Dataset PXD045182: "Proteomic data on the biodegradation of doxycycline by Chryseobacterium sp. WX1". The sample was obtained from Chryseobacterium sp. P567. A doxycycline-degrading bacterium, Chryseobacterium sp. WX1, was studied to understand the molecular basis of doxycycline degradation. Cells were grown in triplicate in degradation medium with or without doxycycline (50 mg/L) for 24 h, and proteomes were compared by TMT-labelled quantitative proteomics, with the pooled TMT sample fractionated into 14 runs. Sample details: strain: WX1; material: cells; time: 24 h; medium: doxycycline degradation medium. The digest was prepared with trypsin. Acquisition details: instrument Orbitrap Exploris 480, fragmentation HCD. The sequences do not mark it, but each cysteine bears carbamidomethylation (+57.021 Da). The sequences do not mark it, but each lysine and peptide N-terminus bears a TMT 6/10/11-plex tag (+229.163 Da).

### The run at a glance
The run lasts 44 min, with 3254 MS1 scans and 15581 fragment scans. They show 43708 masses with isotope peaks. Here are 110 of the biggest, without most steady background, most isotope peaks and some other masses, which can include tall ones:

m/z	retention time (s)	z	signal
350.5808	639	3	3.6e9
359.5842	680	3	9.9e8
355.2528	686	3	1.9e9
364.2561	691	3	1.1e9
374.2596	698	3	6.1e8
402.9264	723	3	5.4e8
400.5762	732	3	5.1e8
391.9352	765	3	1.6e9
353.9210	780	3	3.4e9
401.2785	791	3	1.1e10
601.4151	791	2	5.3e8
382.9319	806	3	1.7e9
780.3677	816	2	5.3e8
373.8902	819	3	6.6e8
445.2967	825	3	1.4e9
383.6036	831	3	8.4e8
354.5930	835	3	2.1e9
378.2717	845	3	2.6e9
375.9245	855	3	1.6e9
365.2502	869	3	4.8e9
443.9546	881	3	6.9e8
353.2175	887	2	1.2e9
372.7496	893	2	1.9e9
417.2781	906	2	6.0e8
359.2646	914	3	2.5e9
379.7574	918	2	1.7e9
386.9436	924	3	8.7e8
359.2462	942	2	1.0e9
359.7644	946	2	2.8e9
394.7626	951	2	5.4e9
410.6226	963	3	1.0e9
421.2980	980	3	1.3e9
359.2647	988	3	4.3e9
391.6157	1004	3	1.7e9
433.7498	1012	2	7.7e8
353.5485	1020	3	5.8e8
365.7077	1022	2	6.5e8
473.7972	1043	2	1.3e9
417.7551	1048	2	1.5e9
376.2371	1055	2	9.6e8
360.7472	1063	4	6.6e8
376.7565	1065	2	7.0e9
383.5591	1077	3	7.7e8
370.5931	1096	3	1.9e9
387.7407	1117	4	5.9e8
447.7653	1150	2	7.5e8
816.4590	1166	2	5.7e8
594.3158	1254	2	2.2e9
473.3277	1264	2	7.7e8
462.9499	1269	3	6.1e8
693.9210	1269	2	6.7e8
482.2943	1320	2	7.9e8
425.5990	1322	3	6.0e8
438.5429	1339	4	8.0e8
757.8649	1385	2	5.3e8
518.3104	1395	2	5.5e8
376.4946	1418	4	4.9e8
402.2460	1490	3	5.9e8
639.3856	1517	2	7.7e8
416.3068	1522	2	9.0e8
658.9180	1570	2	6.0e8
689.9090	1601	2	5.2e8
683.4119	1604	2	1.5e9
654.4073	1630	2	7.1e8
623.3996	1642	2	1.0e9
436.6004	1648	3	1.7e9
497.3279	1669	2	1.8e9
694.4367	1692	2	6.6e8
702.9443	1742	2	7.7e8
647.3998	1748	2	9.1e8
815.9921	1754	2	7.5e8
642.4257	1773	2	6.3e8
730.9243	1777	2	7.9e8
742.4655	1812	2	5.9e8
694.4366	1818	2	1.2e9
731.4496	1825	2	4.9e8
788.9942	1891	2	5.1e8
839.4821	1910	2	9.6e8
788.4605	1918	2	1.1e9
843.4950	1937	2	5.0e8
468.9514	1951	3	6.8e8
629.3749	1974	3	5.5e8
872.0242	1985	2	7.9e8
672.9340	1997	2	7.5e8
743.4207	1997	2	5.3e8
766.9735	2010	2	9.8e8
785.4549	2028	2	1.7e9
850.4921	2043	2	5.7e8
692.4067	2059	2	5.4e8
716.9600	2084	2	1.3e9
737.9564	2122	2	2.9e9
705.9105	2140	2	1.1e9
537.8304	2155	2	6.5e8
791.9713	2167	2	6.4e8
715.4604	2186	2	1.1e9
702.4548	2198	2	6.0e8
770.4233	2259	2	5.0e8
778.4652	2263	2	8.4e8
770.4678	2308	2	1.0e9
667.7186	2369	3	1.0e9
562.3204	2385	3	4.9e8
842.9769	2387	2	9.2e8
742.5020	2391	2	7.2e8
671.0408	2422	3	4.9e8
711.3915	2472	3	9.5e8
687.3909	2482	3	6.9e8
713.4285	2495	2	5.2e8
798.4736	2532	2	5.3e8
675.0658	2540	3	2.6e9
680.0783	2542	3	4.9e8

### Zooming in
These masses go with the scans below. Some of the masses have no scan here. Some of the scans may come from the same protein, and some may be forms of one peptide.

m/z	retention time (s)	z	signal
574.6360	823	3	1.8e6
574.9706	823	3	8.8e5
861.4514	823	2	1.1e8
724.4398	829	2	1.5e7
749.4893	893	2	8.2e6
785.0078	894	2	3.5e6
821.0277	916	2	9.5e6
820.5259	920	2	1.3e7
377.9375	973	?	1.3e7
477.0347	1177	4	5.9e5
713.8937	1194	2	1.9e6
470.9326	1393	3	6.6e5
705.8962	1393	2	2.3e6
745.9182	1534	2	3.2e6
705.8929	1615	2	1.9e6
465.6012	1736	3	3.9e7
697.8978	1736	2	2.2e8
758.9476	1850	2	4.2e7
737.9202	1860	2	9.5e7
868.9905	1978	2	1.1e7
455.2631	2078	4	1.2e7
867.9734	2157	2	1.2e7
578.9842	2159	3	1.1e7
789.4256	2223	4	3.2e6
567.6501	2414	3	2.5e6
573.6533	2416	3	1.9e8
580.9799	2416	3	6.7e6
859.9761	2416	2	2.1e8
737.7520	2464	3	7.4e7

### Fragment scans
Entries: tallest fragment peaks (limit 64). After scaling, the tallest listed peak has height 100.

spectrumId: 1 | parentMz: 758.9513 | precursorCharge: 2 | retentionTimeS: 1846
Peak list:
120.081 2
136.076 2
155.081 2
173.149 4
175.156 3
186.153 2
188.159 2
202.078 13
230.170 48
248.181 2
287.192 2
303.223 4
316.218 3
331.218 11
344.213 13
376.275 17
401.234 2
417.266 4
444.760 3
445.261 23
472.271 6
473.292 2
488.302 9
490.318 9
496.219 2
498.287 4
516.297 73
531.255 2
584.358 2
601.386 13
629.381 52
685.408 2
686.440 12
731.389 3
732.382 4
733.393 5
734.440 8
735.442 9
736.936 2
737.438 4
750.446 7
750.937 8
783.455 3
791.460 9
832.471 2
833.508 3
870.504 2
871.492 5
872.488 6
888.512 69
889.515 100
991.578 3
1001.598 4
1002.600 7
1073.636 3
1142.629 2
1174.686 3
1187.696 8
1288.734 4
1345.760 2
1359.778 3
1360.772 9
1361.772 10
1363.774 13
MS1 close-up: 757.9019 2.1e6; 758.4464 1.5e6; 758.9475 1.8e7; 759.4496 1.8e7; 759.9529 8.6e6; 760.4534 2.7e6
Ion assignments: y1 376.275 | y2 490.318 | y4 734.440 | y5 791.460 | y6 888.512 | y6^2 444.760 | y7 1001.598 | b1 344.213 | b2 445.261 | b3 516.297 | b4 629.381 | b6 783.455 | y2-NH3 473.292 | y6-NH3 871.492 | b3-H2O 498.287 | a1 316.218 | a2 417.266 | a3 488.302 | a4 601.386 | int(PG) 155.081 | Imm-F 120.081 | intact tag 230.170 | y6-NH3 isotope 872.488
Peptide call: NTAIPGPFNK
Probability: 0.99

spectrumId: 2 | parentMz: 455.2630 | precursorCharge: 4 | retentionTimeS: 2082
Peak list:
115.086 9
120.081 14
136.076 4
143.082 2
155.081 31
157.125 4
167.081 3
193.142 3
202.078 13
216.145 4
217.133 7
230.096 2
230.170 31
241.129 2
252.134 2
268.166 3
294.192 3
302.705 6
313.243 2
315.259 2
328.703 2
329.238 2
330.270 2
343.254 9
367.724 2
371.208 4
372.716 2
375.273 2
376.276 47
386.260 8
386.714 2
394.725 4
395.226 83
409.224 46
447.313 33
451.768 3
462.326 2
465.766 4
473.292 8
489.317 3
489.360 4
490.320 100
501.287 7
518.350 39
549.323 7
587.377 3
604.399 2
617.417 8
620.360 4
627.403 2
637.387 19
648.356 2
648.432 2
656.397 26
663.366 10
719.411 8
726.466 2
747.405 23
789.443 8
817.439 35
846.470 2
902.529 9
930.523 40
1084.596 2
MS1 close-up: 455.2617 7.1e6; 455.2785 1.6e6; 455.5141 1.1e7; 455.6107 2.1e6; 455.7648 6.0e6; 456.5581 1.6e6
Relative to scan 1, this peptide measures about 301.13 Da heavier. Recurring here: scan 1's y1 and y2. Moved by the same mass: that scan's b3 to 817.439 (b6 here), b4 to 930.523 (b7 here), b6 to 1084.596 (b9 here).
Ion assignments: y1 376.276 | y2 490.320 | y3 637.387 | y4^2 367.724 | b1 329.238 | b2 386.260 | b3 549.323 | b4 663.366 | b6 817.439 | b7 930.523 | b9 1084.596 | y2-NH3 473.292 | y3-NH3 620.360 | a6 789.443 | a7 902.529 | int(PGP) 252.134 | int(T(-18.01)AI) 268.166 | Imm-F 120.081 | Imm-Y 136.076 | intact tag 230.170
Peptide call: VGYNT(-18.01)AIPGPFNK
Probability: 0.85

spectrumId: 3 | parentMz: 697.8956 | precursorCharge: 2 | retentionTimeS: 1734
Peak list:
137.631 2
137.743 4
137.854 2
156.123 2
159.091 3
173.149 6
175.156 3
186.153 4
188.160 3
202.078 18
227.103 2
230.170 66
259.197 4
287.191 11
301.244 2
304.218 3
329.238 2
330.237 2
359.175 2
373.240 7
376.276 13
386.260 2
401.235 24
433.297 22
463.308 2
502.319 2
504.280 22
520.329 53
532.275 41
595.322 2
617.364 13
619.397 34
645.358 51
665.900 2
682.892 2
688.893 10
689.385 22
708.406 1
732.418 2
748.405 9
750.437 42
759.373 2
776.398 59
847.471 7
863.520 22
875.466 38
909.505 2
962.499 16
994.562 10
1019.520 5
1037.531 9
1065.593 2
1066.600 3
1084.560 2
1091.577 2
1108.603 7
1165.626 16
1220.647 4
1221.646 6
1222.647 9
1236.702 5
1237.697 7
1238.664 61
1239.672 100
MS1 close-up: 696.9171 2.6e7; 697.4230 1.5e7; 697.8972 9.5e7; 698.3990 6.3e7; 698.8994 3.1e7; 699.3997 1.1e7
Ion assignments: y1 376.276 | y2 433.297 | y3 520.329 | y4 619.397 | y5 750.437 | y6 863.520 | y7 994.562 | y8 1108.603 | b1 287.191 | b2 401.235 | b3 532.275 | b4 645.358 | b5 776.398 | b6 875.466 | b7 962.499 | b8 1019.520 | y3-H2O 502.319 | y8-NH3 1091.577 | b5-NH3 759.373 | a1 259.197 | a2 373.240 | a3 504.280 | a4 617.364 | a5 748.405 | a6 847.471 | precursor-H2O^2 688.893 | precursor-NH3^2 689.385 | int(NML) 359.175 | intact tag 230.170
Peptide call: GNMLMVSGK
Probability: 0.99

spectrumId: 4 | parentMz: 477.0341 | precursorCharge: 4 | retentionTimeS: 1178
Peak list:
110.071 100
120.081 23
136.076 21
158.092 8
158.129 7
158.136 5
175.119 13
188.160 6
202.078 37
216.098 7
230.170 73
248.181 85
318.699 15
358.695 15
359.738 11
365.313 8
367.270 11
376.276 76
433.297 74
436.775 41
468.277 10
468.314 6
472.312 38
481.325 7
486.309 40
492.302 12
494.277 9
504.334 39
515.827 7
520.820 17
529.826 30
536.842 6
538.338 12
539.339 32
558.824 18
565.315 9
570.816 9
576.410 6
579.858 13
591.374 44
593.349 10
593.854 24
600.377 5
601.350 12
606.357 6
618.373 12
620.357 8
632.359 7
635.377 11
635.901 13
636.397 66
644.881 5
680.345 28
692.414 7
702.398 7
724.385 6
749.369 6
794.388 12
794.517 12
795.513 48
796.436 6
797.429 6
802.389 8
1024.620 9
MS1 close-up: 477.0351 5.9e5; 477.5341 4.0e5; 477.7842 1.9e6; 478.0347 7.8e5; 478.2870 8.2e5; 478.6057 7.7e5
Ion assignments: y1 376.276 | y2 433.297 | y3 504.334 | y4 618.373 | b2^2 359.738 | b4^2 436.775 | b5^2 486.309 | b6^2 529.826 | b7^2 593.854 | y4-NH3 601.350 | y5-NH3 702.398 | b6-H2O^2 520.820 | b8-H2O^2 635.377 | intact tag 230.170
Peptide call: KMPGVSQTNAGK
Probability: 0.99

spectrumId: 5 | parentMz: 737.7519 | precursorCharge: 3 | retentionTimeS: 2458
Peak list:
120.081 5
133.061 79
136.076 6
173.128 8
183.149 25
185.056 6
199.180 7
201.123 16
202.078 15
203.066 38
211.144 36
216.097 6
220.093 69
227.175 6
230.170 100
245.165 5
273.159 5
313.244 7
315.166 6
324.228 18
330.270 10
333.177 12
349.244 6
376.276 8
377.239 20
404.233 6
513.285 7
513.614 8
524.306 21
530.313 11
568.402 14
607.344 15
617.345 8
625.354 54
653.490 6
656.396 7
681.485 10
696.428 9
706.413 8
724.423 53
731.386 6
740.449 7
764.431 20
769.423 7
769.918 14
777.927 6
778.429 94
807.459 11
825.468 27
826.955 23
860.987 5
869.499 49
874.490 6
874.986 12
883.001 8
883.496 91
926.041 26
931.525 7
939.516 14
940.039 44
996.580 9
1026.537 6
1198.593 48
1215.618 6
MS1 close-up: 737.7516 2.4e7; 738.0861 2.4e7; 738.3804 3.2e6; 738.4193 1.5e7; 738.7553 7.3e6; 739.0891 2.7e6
Ion assignments: y1 133.061 | y2 220.093 | y3 333.177 | y6 656.396 | b1 377.239 | b2 524.306 | b3 625.354 | b4 724.423 | b5 825.468 | b6 939.516 | b7 1026.537 | b9 1198.593 | b10^2 778.429 | b11^2 826.955 | b12^2 883.496 | b13^2 940.039 | b14^2 996.580 | y2-NH3 203.066 | y3-H2O 315.166 | b3-H2O 607.344 | b4-H2O 706.413 | b5-H2O 807.459 | b10-H2O^2 769.423 | b10-NH3^2 769.918 | b12-H2O^2 874.490 | b12-NH3^2 874.986 | b13-NH3^2 931.525 | a1 349.244 | a4 696.428 | int(TV-CO) 173.128 | int(PL-CO) 183.149 | int(LI-CO) 199.180 | int(TV) 201.123 | int(PL) 211.144 | int(TN) 216.097 | int(LI) 227.175 | int(PLI) 324.228 | int(GDK) 530.313 | int(KPL) 568.402 | int(SGDK) 617.345 | int(KPLI) 681.485 | Imm-F 120.081 | intact tag 230.170
Peptide call: FFTVTNSGDKPLILSN
Probability: 0.99

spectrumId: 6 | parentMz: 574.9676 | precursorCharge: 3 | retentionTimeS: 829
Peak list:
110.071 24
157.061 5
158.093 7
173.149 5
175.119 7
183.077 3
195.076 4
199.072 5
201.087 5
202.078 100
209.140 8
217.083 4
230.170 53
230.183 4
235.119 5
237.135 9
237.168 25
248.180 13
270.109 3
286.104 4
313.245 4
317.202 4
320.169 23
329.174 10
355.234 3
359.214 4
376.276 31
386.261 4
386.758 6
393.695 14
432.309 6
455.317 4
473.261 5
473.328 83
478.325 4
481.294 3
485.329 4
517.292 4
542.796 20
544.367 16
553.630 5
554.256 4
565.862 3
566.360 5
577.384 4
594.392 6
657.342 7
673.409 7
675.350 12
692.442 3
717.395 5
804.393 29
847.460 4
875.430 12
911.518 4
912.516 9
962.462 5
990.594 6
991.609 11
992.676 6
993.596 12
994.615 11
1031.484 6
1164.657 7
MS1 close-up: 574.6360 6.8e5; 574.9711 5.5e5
Ion assignments: y1 376.276 | y2 473.328 | y2^2 237.168 | y3 544.367 | y4 673.409 | b1 359.214 | b4 675.350 | b5 804.393 | b6 875.430 | b7 962.462 | y2-H2O 455.317 | b4-H2O 657.342 | b8-H2O 1031.484 | intact tag 230.170
Peptide call: ENTTEASSEAPK as its M+1 isotope
Probability: 0.90

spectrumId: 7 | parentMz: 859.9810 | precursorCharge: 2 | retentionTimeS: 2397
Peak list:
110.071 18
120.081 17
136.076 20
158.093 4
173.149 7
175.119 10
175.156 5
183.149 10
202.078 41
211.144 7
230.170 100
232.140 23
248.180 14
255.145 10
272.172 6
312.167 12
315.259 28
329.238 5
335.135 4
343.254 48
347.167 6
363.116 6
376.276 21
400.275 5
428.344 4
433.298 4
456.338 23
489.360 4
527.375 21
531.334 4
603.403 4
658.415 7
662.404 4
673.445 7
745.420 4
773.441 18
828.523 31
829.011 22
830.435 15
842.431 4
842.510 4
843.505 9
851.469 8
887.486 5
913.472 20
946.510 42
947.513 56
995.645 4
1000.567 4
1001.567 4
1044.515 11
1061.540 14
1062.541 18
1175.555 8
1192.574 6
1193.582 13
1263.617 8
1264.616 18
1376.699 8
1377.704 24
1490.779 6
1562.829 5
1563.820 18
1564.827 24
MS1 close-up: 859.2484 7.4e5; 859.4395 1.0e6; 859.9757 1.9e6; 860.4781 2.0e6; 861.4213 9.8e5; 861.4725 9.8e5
Ion assignments: y1 175.119 | y2 272.172 | y10 946.510 | y11 1061.540 | y12 1192.574 | y13 1263.617 | y14 1376.699 | b1 343.254 | b2 456.338 | b3 527.375 | b4 658.415 | b5 773.441 | b7 887.486 | b8 1000.567 | y1-NH3 158.093 | y2-NH3 255.145 | y3-NH3 312.167 | y11-NH3 1044.515 | y12-NH3 1175.555 | a1 315.259 | a2 428.344 | precursor-NH3^2 851.469 | Imm-F 120.081 | intact tag 230.170 | b8 isotope 1001.567 | y11 isotope 1062.541
Peptide call: IIAMDGGLVSGFGPR
Probability: 0.90

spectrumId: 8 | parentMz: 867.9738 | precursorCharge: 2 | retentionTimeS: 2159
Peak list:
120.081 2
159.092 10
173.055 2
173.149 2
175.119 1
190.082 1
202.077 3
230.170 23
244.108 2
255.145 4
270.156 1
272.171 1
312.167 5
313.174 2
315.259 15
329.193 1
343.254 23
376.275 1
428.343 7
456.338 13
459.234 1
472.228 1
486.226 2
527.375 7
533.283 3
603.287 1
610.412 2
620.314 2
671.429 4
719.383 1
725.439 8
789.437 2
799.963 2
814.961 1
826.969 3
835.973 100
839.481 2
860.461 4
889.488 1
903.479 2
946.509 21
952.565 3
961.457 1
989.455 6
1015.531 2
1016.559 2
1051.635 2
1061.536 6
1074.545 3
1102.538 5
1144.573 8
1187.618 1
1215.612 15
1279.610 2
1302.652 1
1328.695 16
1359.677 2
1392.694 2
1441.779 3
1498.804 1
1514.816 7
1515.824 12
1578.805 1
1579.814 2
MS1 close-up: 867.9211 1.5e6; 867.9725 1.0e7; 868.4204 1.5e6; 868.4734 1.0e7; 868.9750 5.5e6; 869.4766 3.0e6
Compared with scan 7, this peptide measures about 15.99 Da heavier. Recurring here: scan 7's b1, b2, b3, y1, y2, y10 and y11. Moved by the same mass: that scan's b5 to 789.437, b7 to 903.479, b8 to 1016.559, y13 to 1279.610, y14 to 1392.694.
Ion assignments: y1 175.119 | y2 272.171 | y3 329.193 | y5 533.283 | y6 620.314 | y7 719.383 | y9 889.488 | y10 946.509 | y11 1061.536 | y13 1279.610 | y14 1392.694 | b1 343.254 | b2 456.338 | b3 527.375 | b5 789.437 | b7 903.479 | b8 1016.559 | y2-NH3 255.145 | y3-NH3 312.167 | y4-NH3 459.234 | y6-NH3 603.287 | y12-CH4SO 1144.573 | y13-CH4SO 1215.612 | y14-CH4SO 1328.695 | b4-CH4SO 610.412 | b5-CH4SO 725.439 | b7-CH4SO 839.481 | b8-CH4SO 952.565 | b9-CH4SO 1051.635 | a1 315.259 | a2 428.343 | precursor-CH4SO^2 835.973 | Imm-F 120.081 | intact tag 230.170
Peptide call: IIAM(+15.99)DGGLVSGFGPR
Probability: 0.99

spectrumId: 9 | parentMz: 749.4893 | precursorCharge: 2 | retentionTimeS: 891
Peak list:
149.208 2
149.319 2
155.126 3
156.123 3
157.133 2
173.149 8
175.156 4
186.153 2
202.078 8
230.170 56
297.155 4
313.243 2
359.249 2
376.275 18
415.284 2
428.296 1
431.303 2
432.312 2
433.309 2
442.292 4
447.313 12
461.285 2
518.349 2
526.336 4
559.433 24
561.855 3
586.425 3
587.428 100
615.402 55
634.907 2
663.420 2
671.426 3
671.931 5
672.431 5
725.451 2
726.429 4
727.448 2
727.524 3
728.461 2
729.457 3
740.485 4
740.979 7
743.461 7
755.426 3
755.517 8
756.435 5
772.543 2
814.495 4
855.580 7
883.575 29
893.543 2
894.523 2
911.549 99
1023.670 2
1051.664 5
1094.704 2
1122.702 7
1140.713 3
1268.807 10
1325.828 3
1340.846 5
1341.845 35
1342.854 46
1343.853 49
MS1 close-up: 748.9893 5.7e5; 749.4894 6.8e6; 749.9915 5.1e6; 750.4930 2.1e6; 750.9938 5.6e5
Ion assignments: y1 376.275 | y2 447.313 | y3 518.349 | y4 615.402 | y5 743.461 | y6 814.495 | y7 911.549 | b1 587.428 | b3 755.517 | b4 883.575 | b4^2 442.292 | b6 1051.664 | b6^2 526.336 | b7 1122.702 | b7^2 561.855 | y1-NH3 359.249 | y5-NH3 726.429 | y7-NH3 894.523 | a1 559.433 | a3 727.524 | a4 855.580 | a6 1023.670 | a7 1094.704 | precursor-H2O^2 740.485 | precursor-NH3^2 740.979 | int(PAQ) 297.155 | intact tag 230.170
Peptide call: KPAQPAAK
Probability: 0.99

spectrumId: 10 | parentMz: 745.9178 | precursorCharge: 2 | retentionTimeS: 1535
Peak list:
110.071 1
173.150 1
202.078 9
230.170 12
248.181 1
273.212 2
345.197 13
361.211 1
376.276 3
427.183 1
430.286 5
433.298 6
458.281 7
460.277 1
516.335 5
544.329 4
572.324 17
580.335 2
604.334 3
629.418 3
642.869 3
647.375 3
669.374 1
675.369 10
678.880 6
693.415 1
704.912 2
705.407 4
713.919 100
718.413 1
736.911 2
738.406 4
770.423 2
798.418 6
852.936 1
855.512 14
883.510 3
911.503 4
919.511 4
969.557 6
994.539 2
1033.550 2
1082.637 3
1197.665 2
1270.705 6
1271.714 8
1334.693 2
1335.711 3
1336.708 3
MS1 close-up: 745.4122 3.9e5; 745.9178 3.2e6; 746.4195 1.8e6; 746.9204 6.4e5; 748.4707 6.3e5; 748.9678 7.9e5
Ion assignments: y1 376.276 | y2 433.298 | y3 580.335 | y4 693.415 | y6 919.511 | y7 1033.550 | b1 345.197 | b2 458.281 | b3 572.324 | b4 669.374 | b5 798.418 | b6 911.503 | y3-CH4SO 516.335 | y4-CH4SO 629.418 | y6-CH4SO 855.512 | y7-CH4SO 969.557 | y8-CH4SO 1082.637 | b7-CH4SO 994.539 | a2 430.286 | a3 544.329 | a5 770.423 | a6 883.510 | precursor-CH4SO^2 713.919 | precursor-H2O^2 736.911 | intact tag 230.170
Peptide call: DINPELM(+15.99)GK
Probability: 0.99

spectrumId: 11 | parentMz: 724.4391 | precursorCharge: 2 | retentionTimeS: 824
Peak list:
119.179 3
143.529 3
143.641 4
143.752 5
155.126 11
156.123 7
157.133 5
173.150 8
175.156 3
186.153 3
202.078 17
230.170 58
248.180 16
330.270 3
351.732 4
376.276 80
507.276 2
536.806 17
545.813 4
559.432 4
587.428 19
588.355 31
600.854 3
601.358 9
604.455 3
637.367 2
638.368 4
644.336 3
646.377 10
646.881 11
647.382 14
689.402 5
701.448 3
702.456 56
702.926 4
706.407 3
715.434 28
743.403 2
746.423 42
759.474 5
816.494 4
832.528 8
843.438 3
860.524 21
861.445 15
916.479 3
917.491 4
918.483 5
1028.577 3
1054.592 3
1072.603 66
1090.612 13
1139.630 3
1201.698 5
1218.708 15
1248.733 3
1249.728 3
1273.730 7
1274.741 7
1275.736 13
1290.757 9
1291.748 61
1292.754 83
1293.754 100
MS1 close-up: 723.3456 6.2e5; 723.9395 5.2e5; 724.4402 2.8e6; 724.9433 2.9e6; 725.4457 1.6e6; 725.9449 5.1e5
Ion assignments: y1 376.276 | y3 588.355 | y4 689.402 | y5 746.423 | y6 861.445 | b1 587.428 | b2 702.456 | b3 759.474 | b4 860.524 | b6 1072.603 | b6^2 536.806 | y6-H2O 843.438 | b6-H2O 1054.592 | a1 559.432 | a4 832.528 | precursor-H2O^2 715.434 | intact tag 230.170
Peptide call: KDGTPDK
Probability: 0.75

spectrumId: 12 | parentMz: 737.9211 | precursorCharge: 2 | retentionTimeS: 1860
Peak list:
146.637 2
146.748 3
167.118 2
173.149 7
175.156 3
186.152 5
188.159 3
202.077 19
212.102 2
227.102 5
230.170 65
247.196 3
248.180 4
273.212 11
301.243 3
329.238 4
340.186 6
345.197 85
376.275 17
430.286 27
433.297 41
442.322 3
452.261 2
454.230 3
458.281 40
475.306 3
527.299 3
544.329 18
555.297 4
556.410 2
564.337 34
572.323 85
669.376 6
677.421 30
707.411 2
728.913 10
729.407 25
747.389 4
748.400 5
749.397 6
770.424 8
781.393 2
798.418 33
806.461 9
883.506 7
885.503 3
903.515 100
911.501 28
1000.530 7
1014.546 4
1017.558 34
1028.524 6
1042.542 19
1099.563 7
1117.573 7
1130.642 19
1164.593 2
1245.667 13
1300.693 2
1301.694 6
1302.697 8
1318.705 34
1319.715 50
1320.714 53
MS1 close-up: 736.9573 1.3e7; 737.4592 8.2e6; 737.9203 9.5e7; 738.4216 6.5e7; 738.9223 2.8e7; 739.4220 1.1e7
Compared with scan 10, this peptide measures about 15.99 Da lighter. Shared peaks include scan 10's b1, b2, b3, b4, b5, b6, y1 and y2. Moved by the same mass: that scan's y3 to 564.337, y4 to 677.421, y6 to 903.515, y7 to 1017.558.
Ion assignments: y1 376.275 | y2 433.297 | y3 564.337 | y4 677.421 | y5 806.461 | y6 903.515 | y6^2 452.261 | y7 1017.558 | y8 1130.642 | b1 345.197 | b2 458.281 | b3 572.323 | b4 669.376 | b5 798.418 | b6 911.501 | b7 1042.542 | b8 1099.563 | y6-H2O 885.503 | y7-NH3 1000.530 | b3-NH3 555.297 | b5-NH3 781.393 | a2 430.286 | a3 544.329 | a5 770.424 | a6 883.506 | a7 1014.546 | precursor-H2O^2 728.913 | precursor-NH3^2 729.407 | int(NP) 212.102 | int(PE) 227.102 | int(PEL) 340.186 | int(INPE) 454.230 | intact tag 230.170
Peptide call: DINPELMGK
Probability: 0.99

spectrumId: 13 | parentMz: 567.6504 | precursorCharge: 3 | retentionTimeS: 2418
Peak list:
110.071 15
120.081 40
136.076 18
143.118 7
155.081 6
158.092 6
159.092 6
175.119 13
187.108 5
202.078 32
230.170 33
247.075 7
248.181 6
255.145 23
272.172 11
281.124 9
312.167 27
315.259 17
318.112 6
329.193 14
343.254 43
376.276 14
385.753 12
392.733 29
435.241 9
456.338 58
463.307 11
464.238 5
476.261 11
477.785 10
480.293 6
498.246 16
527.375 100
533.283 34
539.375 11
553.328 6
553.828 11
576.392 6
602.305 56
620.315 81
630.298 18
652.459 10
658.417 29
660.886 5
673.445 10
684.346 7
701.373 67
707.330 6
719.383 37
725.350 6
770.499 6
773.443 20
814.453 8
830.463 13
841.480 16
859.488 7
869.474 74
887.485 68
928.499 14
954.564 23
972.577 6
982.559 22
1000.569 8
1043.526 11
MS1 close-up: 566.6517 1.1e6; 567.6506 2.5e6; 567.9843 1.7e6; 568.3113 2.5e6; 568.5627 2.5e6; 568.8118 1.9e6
Relative to scan 7, the neutral mass is about 18.02 Da lighter. Shared peaks include scan 7's b2, b3, b4, b5, b7, b8, y1 and y2. Shifted by that mass: that scan's y10 to 928.499, y11 to 1043.526.
Ion assignments: y1 175.119 | y2 272.172 | y3 329.193 | y4 476.261 | y5 533.283 | y6 602.305 | y7 701.373 | y8 814.453 | y10 928.499 | y11 1043.526 | b1 343.254 | b2 456.338 | b3 527.375 | b4 658.417 | b5 773.443 | b6 830.463 | b7 887.485 | b8 1000.569 | y1-NH3 158.092 | y2-NH3 255.145 | y3-NH3 312.167 | y7-NH3 684.346 | b7-H2O 869.474 | b8-H2O 982.559 | a1 315.259 | a7 859.488 | a8 972.577 | int(GP) 155.081 | int(MD) 247.075 | int(AMD) 318.112 | Imm-F 120.081 | intact tag 230.170
Peptide call: IIAMDGGLVS(-18.01)GFGPR
Probability: 0.80

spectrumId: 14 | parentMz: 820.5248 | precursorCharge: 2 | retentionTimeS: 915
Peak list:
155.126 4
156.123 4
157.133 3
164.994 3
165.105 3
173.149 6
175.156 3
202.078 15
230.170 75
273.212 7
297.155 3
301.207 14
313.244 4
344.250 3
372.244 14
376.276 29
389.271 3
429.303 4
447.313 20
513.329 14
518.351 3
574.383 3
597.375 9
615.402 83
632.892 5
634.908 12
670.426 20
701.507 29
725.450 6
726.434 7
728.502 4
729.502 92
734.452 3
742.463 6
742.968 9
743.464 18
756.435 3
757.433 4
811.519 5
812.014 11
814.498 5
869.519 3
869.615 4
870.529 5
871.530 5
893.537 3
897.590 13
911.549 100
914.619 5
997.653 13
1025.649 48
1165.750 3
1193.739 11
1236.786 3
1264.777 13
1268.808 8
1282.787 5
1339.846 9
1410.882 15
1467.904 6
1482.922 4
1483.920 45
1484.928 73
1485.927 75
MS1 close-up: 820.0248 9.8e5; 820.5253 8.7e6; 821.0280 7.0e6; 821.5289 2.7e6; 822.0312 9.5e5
Against scan 9, this peptide measures about 142.07 Da heavier. Recurring here: that scan's y1, y2, y3, y4, y5, y6 and y7. Moved by the same mass, divided by the ion's charge: scan 9's b1 to 729.502 (b3 here), b3 to 897.590 (b5 here), b4 to 1025.649 (b6 here), b4^2 to 513.329 (b6^2 here), b6 to 1193.739 (b8 here).
Ion assignments: y1 376.276 | y2 447.313 | y3 518.351 | y4 615.402 | y5 743.464 | y6 814.498 | y7 911.549 | y8 1268.808 | y8^2 634.908 | y9 1339.846 | y9^2 670.426 | b1 301.207 | b2 372.244 | b3 729.502 | b5 897.590 | b6 1025.649 | b6^2 513.329 | b8 1193.739 | b8^2 597.375 | b9 1264.777 | b9^2 632.892 | y2-H2O 429.303 | y5-NH3 726.434 | a1 273.212 | a2 344.250 | a3 701.507 | a6 997.653 | a8 1165.750 | a9 1236.786 | precursor-H2O^2 811.519 | precursor-NH3^2 812.014 | int(PAQ) 297.155 | intact tag 230.170
Peptide call: AAKPAQPAAK
Probability: 0.99

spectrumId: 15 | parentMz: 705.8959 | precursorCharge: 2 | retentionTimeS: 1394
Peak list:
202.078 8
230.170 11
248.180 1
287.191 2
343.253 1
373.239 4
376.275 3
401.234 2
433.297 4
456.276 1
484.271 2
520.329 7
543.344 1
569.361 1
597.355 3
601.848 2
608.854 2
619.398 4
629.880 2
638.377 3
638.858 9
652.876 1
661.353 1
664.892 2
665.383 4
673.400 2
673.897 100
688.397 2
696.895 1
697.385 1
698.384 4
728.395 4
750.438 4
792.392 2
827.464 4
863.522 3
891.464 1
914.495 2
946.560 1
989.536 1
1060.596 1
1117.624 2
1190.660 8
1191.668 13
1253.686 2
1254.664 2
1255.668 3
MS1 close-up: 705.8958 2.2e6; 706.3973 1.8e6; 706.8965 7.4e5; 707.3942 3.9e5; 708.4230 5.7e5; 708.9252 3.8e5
Against scan 3, the neutral mass is about 16.00 Da heavier. Shared peaks include scan 3's b1, b2, y1, y2, y3, y4, y5 and y6. Shifted by that mass: scan 3's b4 to 661.353, b5 to 792.392, b6 to 891.464.
Ion assignments: y1 376.275 | y2 433.297 | y3 520.329 | y4 619.398 | y5 750.438 | y6 863.522 | b1 287.191 | b2 401.234 | b4 661.353 | b5 792.392 | b6 891.464 | y7-CH4SO 946.560 | y8-CH4SO 1060.596 | b3-CH4SO 484.271 | b4-CH4SO 597.355 | b5-CH4SO 728.395 | b6-CH4SO 827.464 | b7-CH4SO 914.495 | a2 373.239 | precursor-CH4SO^2 673.897 | precursor-H2O^2 696.895 | precursor-NH3^2 697.385 | intact tag 230.170
Peptide call: GNM(+15.99)LMVSGK
Probability: 0.99

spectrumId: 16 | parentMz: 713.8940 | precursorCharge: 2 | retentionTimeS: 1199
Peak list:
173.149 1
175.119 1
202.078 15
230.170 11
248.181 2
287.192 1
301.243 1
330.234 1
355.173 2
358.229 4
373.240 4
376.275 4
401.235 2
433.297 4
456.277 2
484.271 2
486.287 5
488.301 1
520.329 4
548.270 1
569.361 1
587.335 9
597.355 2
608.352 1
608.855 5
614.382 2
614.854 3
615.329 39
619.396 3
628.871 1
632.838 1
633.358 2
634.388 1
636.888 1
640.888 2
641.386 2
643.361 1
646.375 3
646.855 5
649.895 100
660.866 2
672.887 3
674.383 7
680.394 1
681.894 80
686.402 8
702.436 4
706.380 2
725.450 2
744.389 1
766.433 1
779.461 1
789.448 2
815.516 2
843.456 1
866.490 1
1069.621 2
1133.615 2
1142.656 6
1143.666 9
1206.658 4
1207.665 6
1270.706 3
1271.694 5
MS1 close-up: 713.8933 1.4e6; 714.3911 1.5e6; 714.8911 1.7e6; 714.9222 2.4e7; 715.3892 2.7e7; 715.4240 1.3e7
Relative to scan 15, this peptide measures about 16.00 Da heavier. The peaks in common include that scan's b1, b2, y1, y2, y3 and y4. Shifted by that mass: that scan's y5 to 766.433.
Ion assignments: y1 376.275 | y2 433.297 | y3 520.329 | y4 619.396 | y5 766.433 | b1 287.192 | b2 401.235 | b3 548.270 | y5-CH4SO 702.436 | y6-CH4SO 815.516 | b3-CH4SO 484.271 | b4-CH4SO 597.355 | b5-CH4SO 744.389 | b6-CH4SO 843.456 | a2 373.240 | precursor-CH4SO^2 681.894 | intact tag 230.170
Peptide call: GNM(+15.99)LM(+15.99)VSGK
Probability: 0.90

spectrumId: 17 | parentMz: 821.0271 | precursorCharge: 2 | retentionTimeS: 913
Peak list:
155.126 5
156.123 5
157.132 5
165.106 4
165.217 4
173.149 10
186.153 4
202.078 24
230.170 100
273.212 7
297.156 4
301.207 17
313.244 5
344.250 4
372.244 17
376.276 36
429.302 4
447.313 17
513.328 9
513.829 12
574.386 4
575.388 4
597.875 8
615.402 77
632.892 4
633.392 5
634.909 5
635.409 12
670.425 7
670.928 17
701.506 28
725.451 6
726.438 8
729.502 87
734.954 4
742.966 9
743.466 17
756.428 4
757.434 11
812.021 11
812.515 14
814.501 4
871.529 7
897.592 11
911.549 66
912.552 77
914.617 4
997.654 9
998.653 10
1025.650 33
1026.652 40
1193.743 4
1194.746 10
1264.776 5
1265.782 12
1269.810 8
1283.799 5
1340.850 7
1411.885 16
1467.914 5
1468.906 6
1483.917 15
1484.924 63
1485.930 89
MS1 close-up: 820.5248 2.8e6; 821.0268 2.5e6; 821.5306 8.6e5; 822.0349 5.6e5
Ion assignments: y1 376.276 | y2 447.313 | y4 615.402 | y5 743.466 | y6 814.501 | y7 911.549 | y8^2 634.909 | y9^2 670.425 | b1 301.207 | b2 372.244 | b3 729.502 | b5 897.592 | b6 1025.650 | b6^2 513.328 | b8 1193.743 | b9 1264.776 | b9^2 632.892 | y2-H2O 429.302 | y5-NH3 726.438 | a1 273.212 | a2 344.250 | a3 701.506 | a6 997.654 | int(PAQ) 297.156 | intact tag 230.170 | b6^2 isotope 513.829 | b9^2 isotope 633.392 | y8^2 isotope 635.409 | y9^2 isotope 670.928 | y7 isotope 912.552 | a6 isotope 998.653 | b6 isotope 1026.652 | b8 isotope 1194.746 | b9 isotope 1265.782
Peptide call: AAKPAQPAAK as its M+1 isotope
Probability: 0.99

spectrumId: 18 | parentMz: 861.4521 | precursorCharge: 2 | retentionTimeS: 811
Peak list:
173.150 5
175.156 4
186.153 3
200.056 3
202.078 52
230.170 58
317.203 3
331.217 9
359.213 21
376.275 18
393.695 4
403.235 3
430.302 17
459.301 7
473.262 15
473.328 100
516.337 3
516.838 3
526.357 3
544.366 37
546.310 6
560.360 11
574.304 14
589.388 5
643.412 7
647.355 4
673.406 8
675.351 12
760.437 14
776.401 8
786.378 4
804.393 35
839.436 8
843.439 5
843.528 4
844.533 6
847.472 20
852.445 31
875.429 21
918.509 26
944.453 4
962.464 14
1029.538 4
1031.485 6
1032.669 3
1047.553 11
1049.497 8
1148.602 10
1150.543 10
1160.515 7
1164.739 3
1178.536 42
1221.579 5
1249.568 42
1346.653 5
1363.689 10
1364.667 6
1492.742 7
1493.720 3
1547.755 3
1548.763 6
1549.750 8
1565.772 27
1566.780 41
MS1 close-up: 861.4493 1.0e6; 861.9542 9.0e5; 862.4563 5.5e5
Ion assignments: y1 376.275 | y2 473.328 | y3 544.366 | y4 673.406 | y5 760.437 | y6 847.472 | y7 918.509 | y8 1047.553 | y9 1148.602 | y11 1363.689 | b1 359.213 | b3 574.304 | b4 675.351 | b5 804.393 | b6 875.429 | b7 962.464 | b8 1049.497 | b9 1178.536 | b10 1249.568 | y3-H2O 526.357 | y8-H2O 1029.538 | b5-H2O 786.378 | b7-H2O 944.453 | b8-H2O 1031.485 | a1 331.217 | a3 546.310 | a4 647.355 | a5 776.401 | a9 1150.543 | a10 1221.579 | precursor-H2O^2 852.445 | intact tag 230.170
Peptide call: ENTTEASSEAPK
Probability: 0.99

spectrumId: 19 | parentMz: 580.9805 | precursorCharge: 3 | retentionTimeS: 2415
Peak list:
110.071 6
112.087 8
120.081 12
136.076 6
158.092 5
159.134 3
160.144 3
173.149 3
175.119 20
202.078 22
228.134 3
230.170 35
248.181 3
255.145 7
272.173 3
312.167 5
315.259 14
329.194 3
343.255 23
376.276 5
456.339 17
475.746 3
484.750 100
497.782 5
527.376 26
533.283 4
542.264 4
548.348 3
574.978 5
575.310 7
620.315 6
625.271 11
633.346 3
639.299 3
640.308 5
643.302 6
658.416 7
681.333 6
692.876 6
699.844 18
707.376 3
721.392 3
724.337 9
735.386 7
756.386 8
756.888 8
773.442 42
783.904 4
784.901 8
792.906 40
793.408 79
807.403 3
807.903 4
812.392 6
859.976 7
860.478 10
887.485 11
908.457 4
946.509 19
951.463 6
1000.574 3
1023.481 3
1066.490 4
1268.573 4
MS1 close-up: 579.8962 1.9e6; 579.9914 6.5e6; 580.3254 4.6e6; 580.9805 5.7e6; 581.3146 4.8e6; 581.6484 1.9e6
Ion assignments: no assignments
Peptide call: unidentified

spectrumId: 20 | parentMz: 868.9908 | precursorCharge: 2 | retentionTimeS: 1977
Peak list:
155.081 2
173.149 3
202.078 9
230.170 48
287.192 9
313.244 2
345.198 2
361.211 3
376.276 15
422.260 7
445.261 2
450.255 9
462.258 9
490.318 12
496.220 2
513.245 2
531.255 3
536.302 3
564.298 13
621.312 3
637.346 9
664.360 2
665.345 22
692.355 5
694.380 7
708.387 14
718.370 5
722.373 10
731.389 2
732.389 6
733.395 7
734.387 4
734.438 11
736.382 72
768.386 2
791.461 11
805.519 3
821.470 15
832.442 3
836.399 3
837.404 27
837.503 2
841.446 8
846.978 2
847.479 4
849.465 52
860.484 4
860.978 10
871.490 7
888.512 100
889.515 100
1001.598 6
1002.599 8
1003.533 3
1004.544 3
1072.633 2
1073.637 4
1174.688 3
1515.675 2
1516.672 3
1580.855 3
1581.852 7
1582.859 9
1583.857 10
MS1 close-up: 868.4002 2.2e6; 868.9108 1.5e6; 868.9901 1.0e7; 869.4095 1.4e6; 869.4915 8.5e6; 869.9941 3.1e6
Compared with scan 1, this peptide measures about 220.08 Da heavier. Recurring here: scan 1's y1, y2, y4, y5, y6 and y7. Moved by the same mass: that scan's b1 to 564.298 (b3 here), b2 to 665.345 (b4 here), b3 to 736.382 (b5 here), b4 to 849.465 (b6 here), b6 to 1003.533 (b8 here).
Ion assignments: y1 376.276 | y2 490.318 | y4 734.438 | y5 791.461 | y6 888.512 | y7 1001.598 | y8 1072.633 | b1 287.192 | b2 450.255 | b3 564.298 | b4 665.345 | b5 736.382 | b6 849.465 | b8 1003.533 | y6-NH3 871.490 | b5-H2O 718.370 | b6-NH3 832.442 | a2 422.260 | a3 536.302 | a5 708.387 | a6 821.470 | precursor-NH3^2 860.484 | int(PG) 155.081 | int(PGPFN) 513.245 | intact tag 230.170 | y6 isotope 889.515 | b8 isotope 1004.544
Peptide call: GYNTAIPGPFNK
Probability: 0.99

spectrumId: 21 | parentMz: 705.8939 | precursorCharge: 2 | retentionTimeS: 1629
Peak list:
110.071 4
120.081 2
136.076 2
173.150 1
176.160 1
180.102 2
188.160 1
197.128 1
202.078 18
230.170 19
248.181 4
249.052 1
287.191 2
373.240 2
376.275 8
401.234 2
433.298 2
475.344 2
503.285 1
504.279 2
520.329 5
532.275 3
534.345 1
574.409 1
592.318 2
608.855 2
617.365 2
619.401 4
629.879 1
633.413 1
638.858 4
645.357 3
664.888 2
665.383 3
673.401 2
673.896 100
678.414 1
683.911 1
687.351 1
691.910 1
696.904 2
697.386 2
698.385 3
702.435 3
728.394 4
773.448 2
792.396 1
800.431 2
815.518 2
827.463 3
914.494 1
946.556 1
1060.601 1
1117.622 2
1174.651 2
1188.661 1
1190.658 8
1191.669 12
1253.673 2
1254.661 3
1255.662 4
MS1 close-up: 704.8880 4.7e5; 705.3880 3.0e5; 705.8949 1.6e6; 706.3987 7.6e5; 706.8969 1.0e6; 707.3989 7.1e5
Same precursor as scan 15, but 4 min later. A modification may sit on another residue here, which would move the fragments between the two sites. The peaks in common include that scan's b1, b2, b5, y1, y2, y3 and y4.
Ion assignments: y1 376.275 | y2 433.298 | y3 520.329 | y4 619.401 | b1 287.191 | b2 401.234 | b3 532.275 | b4 645.357 | b5 792.396 | y5-CH4SO 702.435 | y6-CH4SO 815.518 | y7-CH4SO 946.556 | y8-CH4SO 1060.601 | b5-CH4SO 728.394 | b6-CH4SO 827.463 | b7-CH4SO 914.494 | a2 373.240 | a3 504.279 | a4 617.365 | precursor-CH4SO^2 673.896 | precursor-NH3^2 697.386 | intact tag 230.170
Peptide call: GNMLM(+15.99)VSGK
Probability: 0.90

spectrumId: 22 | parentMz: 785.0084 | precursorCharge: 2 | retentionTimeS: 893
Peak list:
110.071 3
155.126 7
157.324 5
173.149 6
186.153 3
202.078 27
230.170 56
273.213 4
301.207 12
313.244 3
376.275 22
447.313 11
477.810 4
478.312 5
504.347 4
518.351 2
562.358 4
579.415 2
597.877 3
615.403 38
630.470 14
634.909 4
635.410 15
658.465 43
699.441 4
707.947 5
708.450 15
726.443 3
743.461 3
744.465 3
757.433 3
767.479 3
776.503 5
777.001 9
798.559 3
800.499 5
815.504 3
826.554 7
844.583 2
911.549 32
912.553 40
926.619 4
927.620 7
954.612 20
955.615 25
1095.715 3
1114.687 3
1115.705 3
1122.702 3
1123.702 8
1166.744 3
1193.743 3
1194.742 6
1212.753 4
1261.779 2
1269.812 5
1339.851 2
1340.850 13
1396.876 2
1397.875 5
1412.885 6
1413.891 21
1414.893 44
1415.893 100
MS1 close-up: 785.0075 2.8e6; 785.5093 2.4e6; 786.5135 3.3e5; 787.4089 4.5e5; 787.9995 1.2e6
Compared with scan 14, this peptide measures about 71.03 Da lighter. Recurring here: scan 14's b1, y1, y2, y3, y4, y5, y7 and y8^2. Moved by the same mass, divided by the ion's charge: scan 14's b3 to 658.465 (b2 here), b5 to 826.554 (b4 here), b6 to 954.612 (b5 here), b6^2 to 477.810 (b5^2 here), b8 to 1122.702 (b7 here).
Ion assignments: y1 376.275 | y2 447.313 | y3 518.351 | y4 615.403 | y5 743.461 | y7 911.549 | y8^2 634.909 | b1 301.207 | b2 658.465 | b4 826.554 | b5 954.612 | b5^2 477.810 | b7 1122.702 | b8 1193.743 | a1 273.213 | a2 630.470 | a4 798.559 | a5 926.619 | intact tag 230.170 | b5^2 isotope 478.312
Peptide call: AKPAQPAAK
Probability: 0.99

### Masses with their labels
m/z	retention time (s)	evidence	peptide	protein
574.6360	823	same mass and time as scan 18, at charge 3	ENTTEASSEAPK	Hemin ABC transporter substrate-binding protein (A0A411DLP3)
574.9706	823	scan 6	ENTTEASSEAPK as its M+1 isotope	Hemin ABC transporter substrate-binding protein (A0A411DLP3)
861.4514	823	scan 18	ENTTEASSEAPK	Hemin ABC transporter substrate-binding protein (A0A411DLP3)
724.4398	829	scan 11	KDGTPDK (uncertain)	Uncharacterized protein (A0A411DRC1), if the peptide is right
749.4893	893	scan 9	KPAQPAAK	Uncharacterized protein (A0A411DRC1)
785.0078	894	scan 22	AKPAQPAAK	Uncharacterized protein (A0A411DRC1)
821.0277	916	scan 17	AAKPAQPAAK as its M+1 isotope	Uncharacterized protein (A0A411DRC1)
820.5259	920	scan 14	AAKPAQPAAK	Uncharacterized protein (A0A411DRC1)
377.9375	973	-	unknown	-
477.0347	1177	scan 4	KMPGVSQTNAGK	Hemin ABC transporter substrate-binding protein (A0A411DLP3)
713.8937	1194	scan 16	GNM(+15.99)LM(+15.99)VSGK	Hemin ABC transporter substrate-binding protein (A0A411DLP3)
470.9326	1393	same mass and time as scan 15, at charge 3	GNM(+15.99)LMVSGK	Hemin ABC transporter substrate-binding protein (A0A411DLP3)
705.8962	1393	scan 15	GNM(+15.99)LMVSGK	Hemin ABC transporter substrate-binding protein (A0A411DLP3)
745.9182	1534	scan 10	DINPELM(+15.99)GK	Hemin ABC transporter substrate-binding protein (A0A411DLP3)
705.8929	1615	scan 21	GNMLM(+15.99)VSGK	Hemin ABC transporter substrate-binding protein (A0A411DLP3)
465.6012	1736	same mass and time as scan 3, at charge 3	GNMLMVSGK	Hemin ABC transporter substrate-binding protein (A0A411DLP3)
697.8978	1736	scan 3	GNMLMVSGK	Hemin ABC transporter substrate-binding protein (A0A411DLP3)
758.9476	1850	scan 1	NTAIPGPFNK	DUF1573 domain-containing protein (A0A411DJT0)
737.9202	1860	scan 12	DINPELMGK	Hemin ABC transporter substrate-binding protein (A0A411DLP3)
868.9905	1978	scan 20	GYNTAIPGPFNK	DUF1573 domain-containing protein (A0A411DJT0)
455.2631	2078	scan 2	VGYNT(-18.01)AIPGPFNK	DUF1573 domain-containing protein (A0A411DJT0)
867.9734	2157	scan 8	IIAM(+15.99)DGGLVSGFGPR	Hemin ABC transporter substrate-binding protein (A0A411DLP3)
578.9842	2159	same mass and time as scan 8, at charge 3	IIAM(+15.99)DGGLVSGFGPR	Hemin ABC transporter substrate-binding protein (A0A411DLP3)
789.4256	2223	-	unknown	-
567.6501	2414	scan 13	IIAMDGGLVS(-18.01)GFGPR (uncertain)	Hemin ABC transporter substrate-binding protein (A0A411DLP3), if the peptide is right
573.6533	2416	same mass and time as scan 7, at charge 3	IIAMDGGLVSGFGPR	Hemin ABC transporter substrate-binding protein (A0A411DLP3)
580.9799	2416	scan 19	unknown	-
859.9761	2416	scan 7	IIAMDGGLVSGFGPR	Hemin ABC transporter substrate-binding protein (A0A411DLP3)
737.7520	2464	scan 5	FFTVTNSGDKPLILSN	DUF1573 domain-containing protein (A0A411DJT0)

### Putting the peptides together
- Scans 1, 2, 5 and 20: 4 peptides of DUF1573 domain-containing protein (EU348_05225, A0A411DJT0, Chryseobacterium indologenes). These scans cover residues 43-58 and 85-97 of its 154 residues.
- Scans 3, 4, 6, 7, 8, 10, 12, 15, 16, 18 and 21: 5 peptides of Hemin ABC transporter substrate-binding protein (EU348_08890, A0A411DLP3, Chryseobacterium indologenes). These scans cover residues 26-37, 107-115, 181-189, 246-257 and 261-275 of its 292 residues. Scan 13 may belong here too.
- Scans 9, 14, 17 and 22: 3 peptides of Uncharacterized protein (EU348_17480, A0A411DRC1, Chryseobacterium indologenes). These scans cover residues 56-65 of its 96 residues. Scan 11 may belong here too.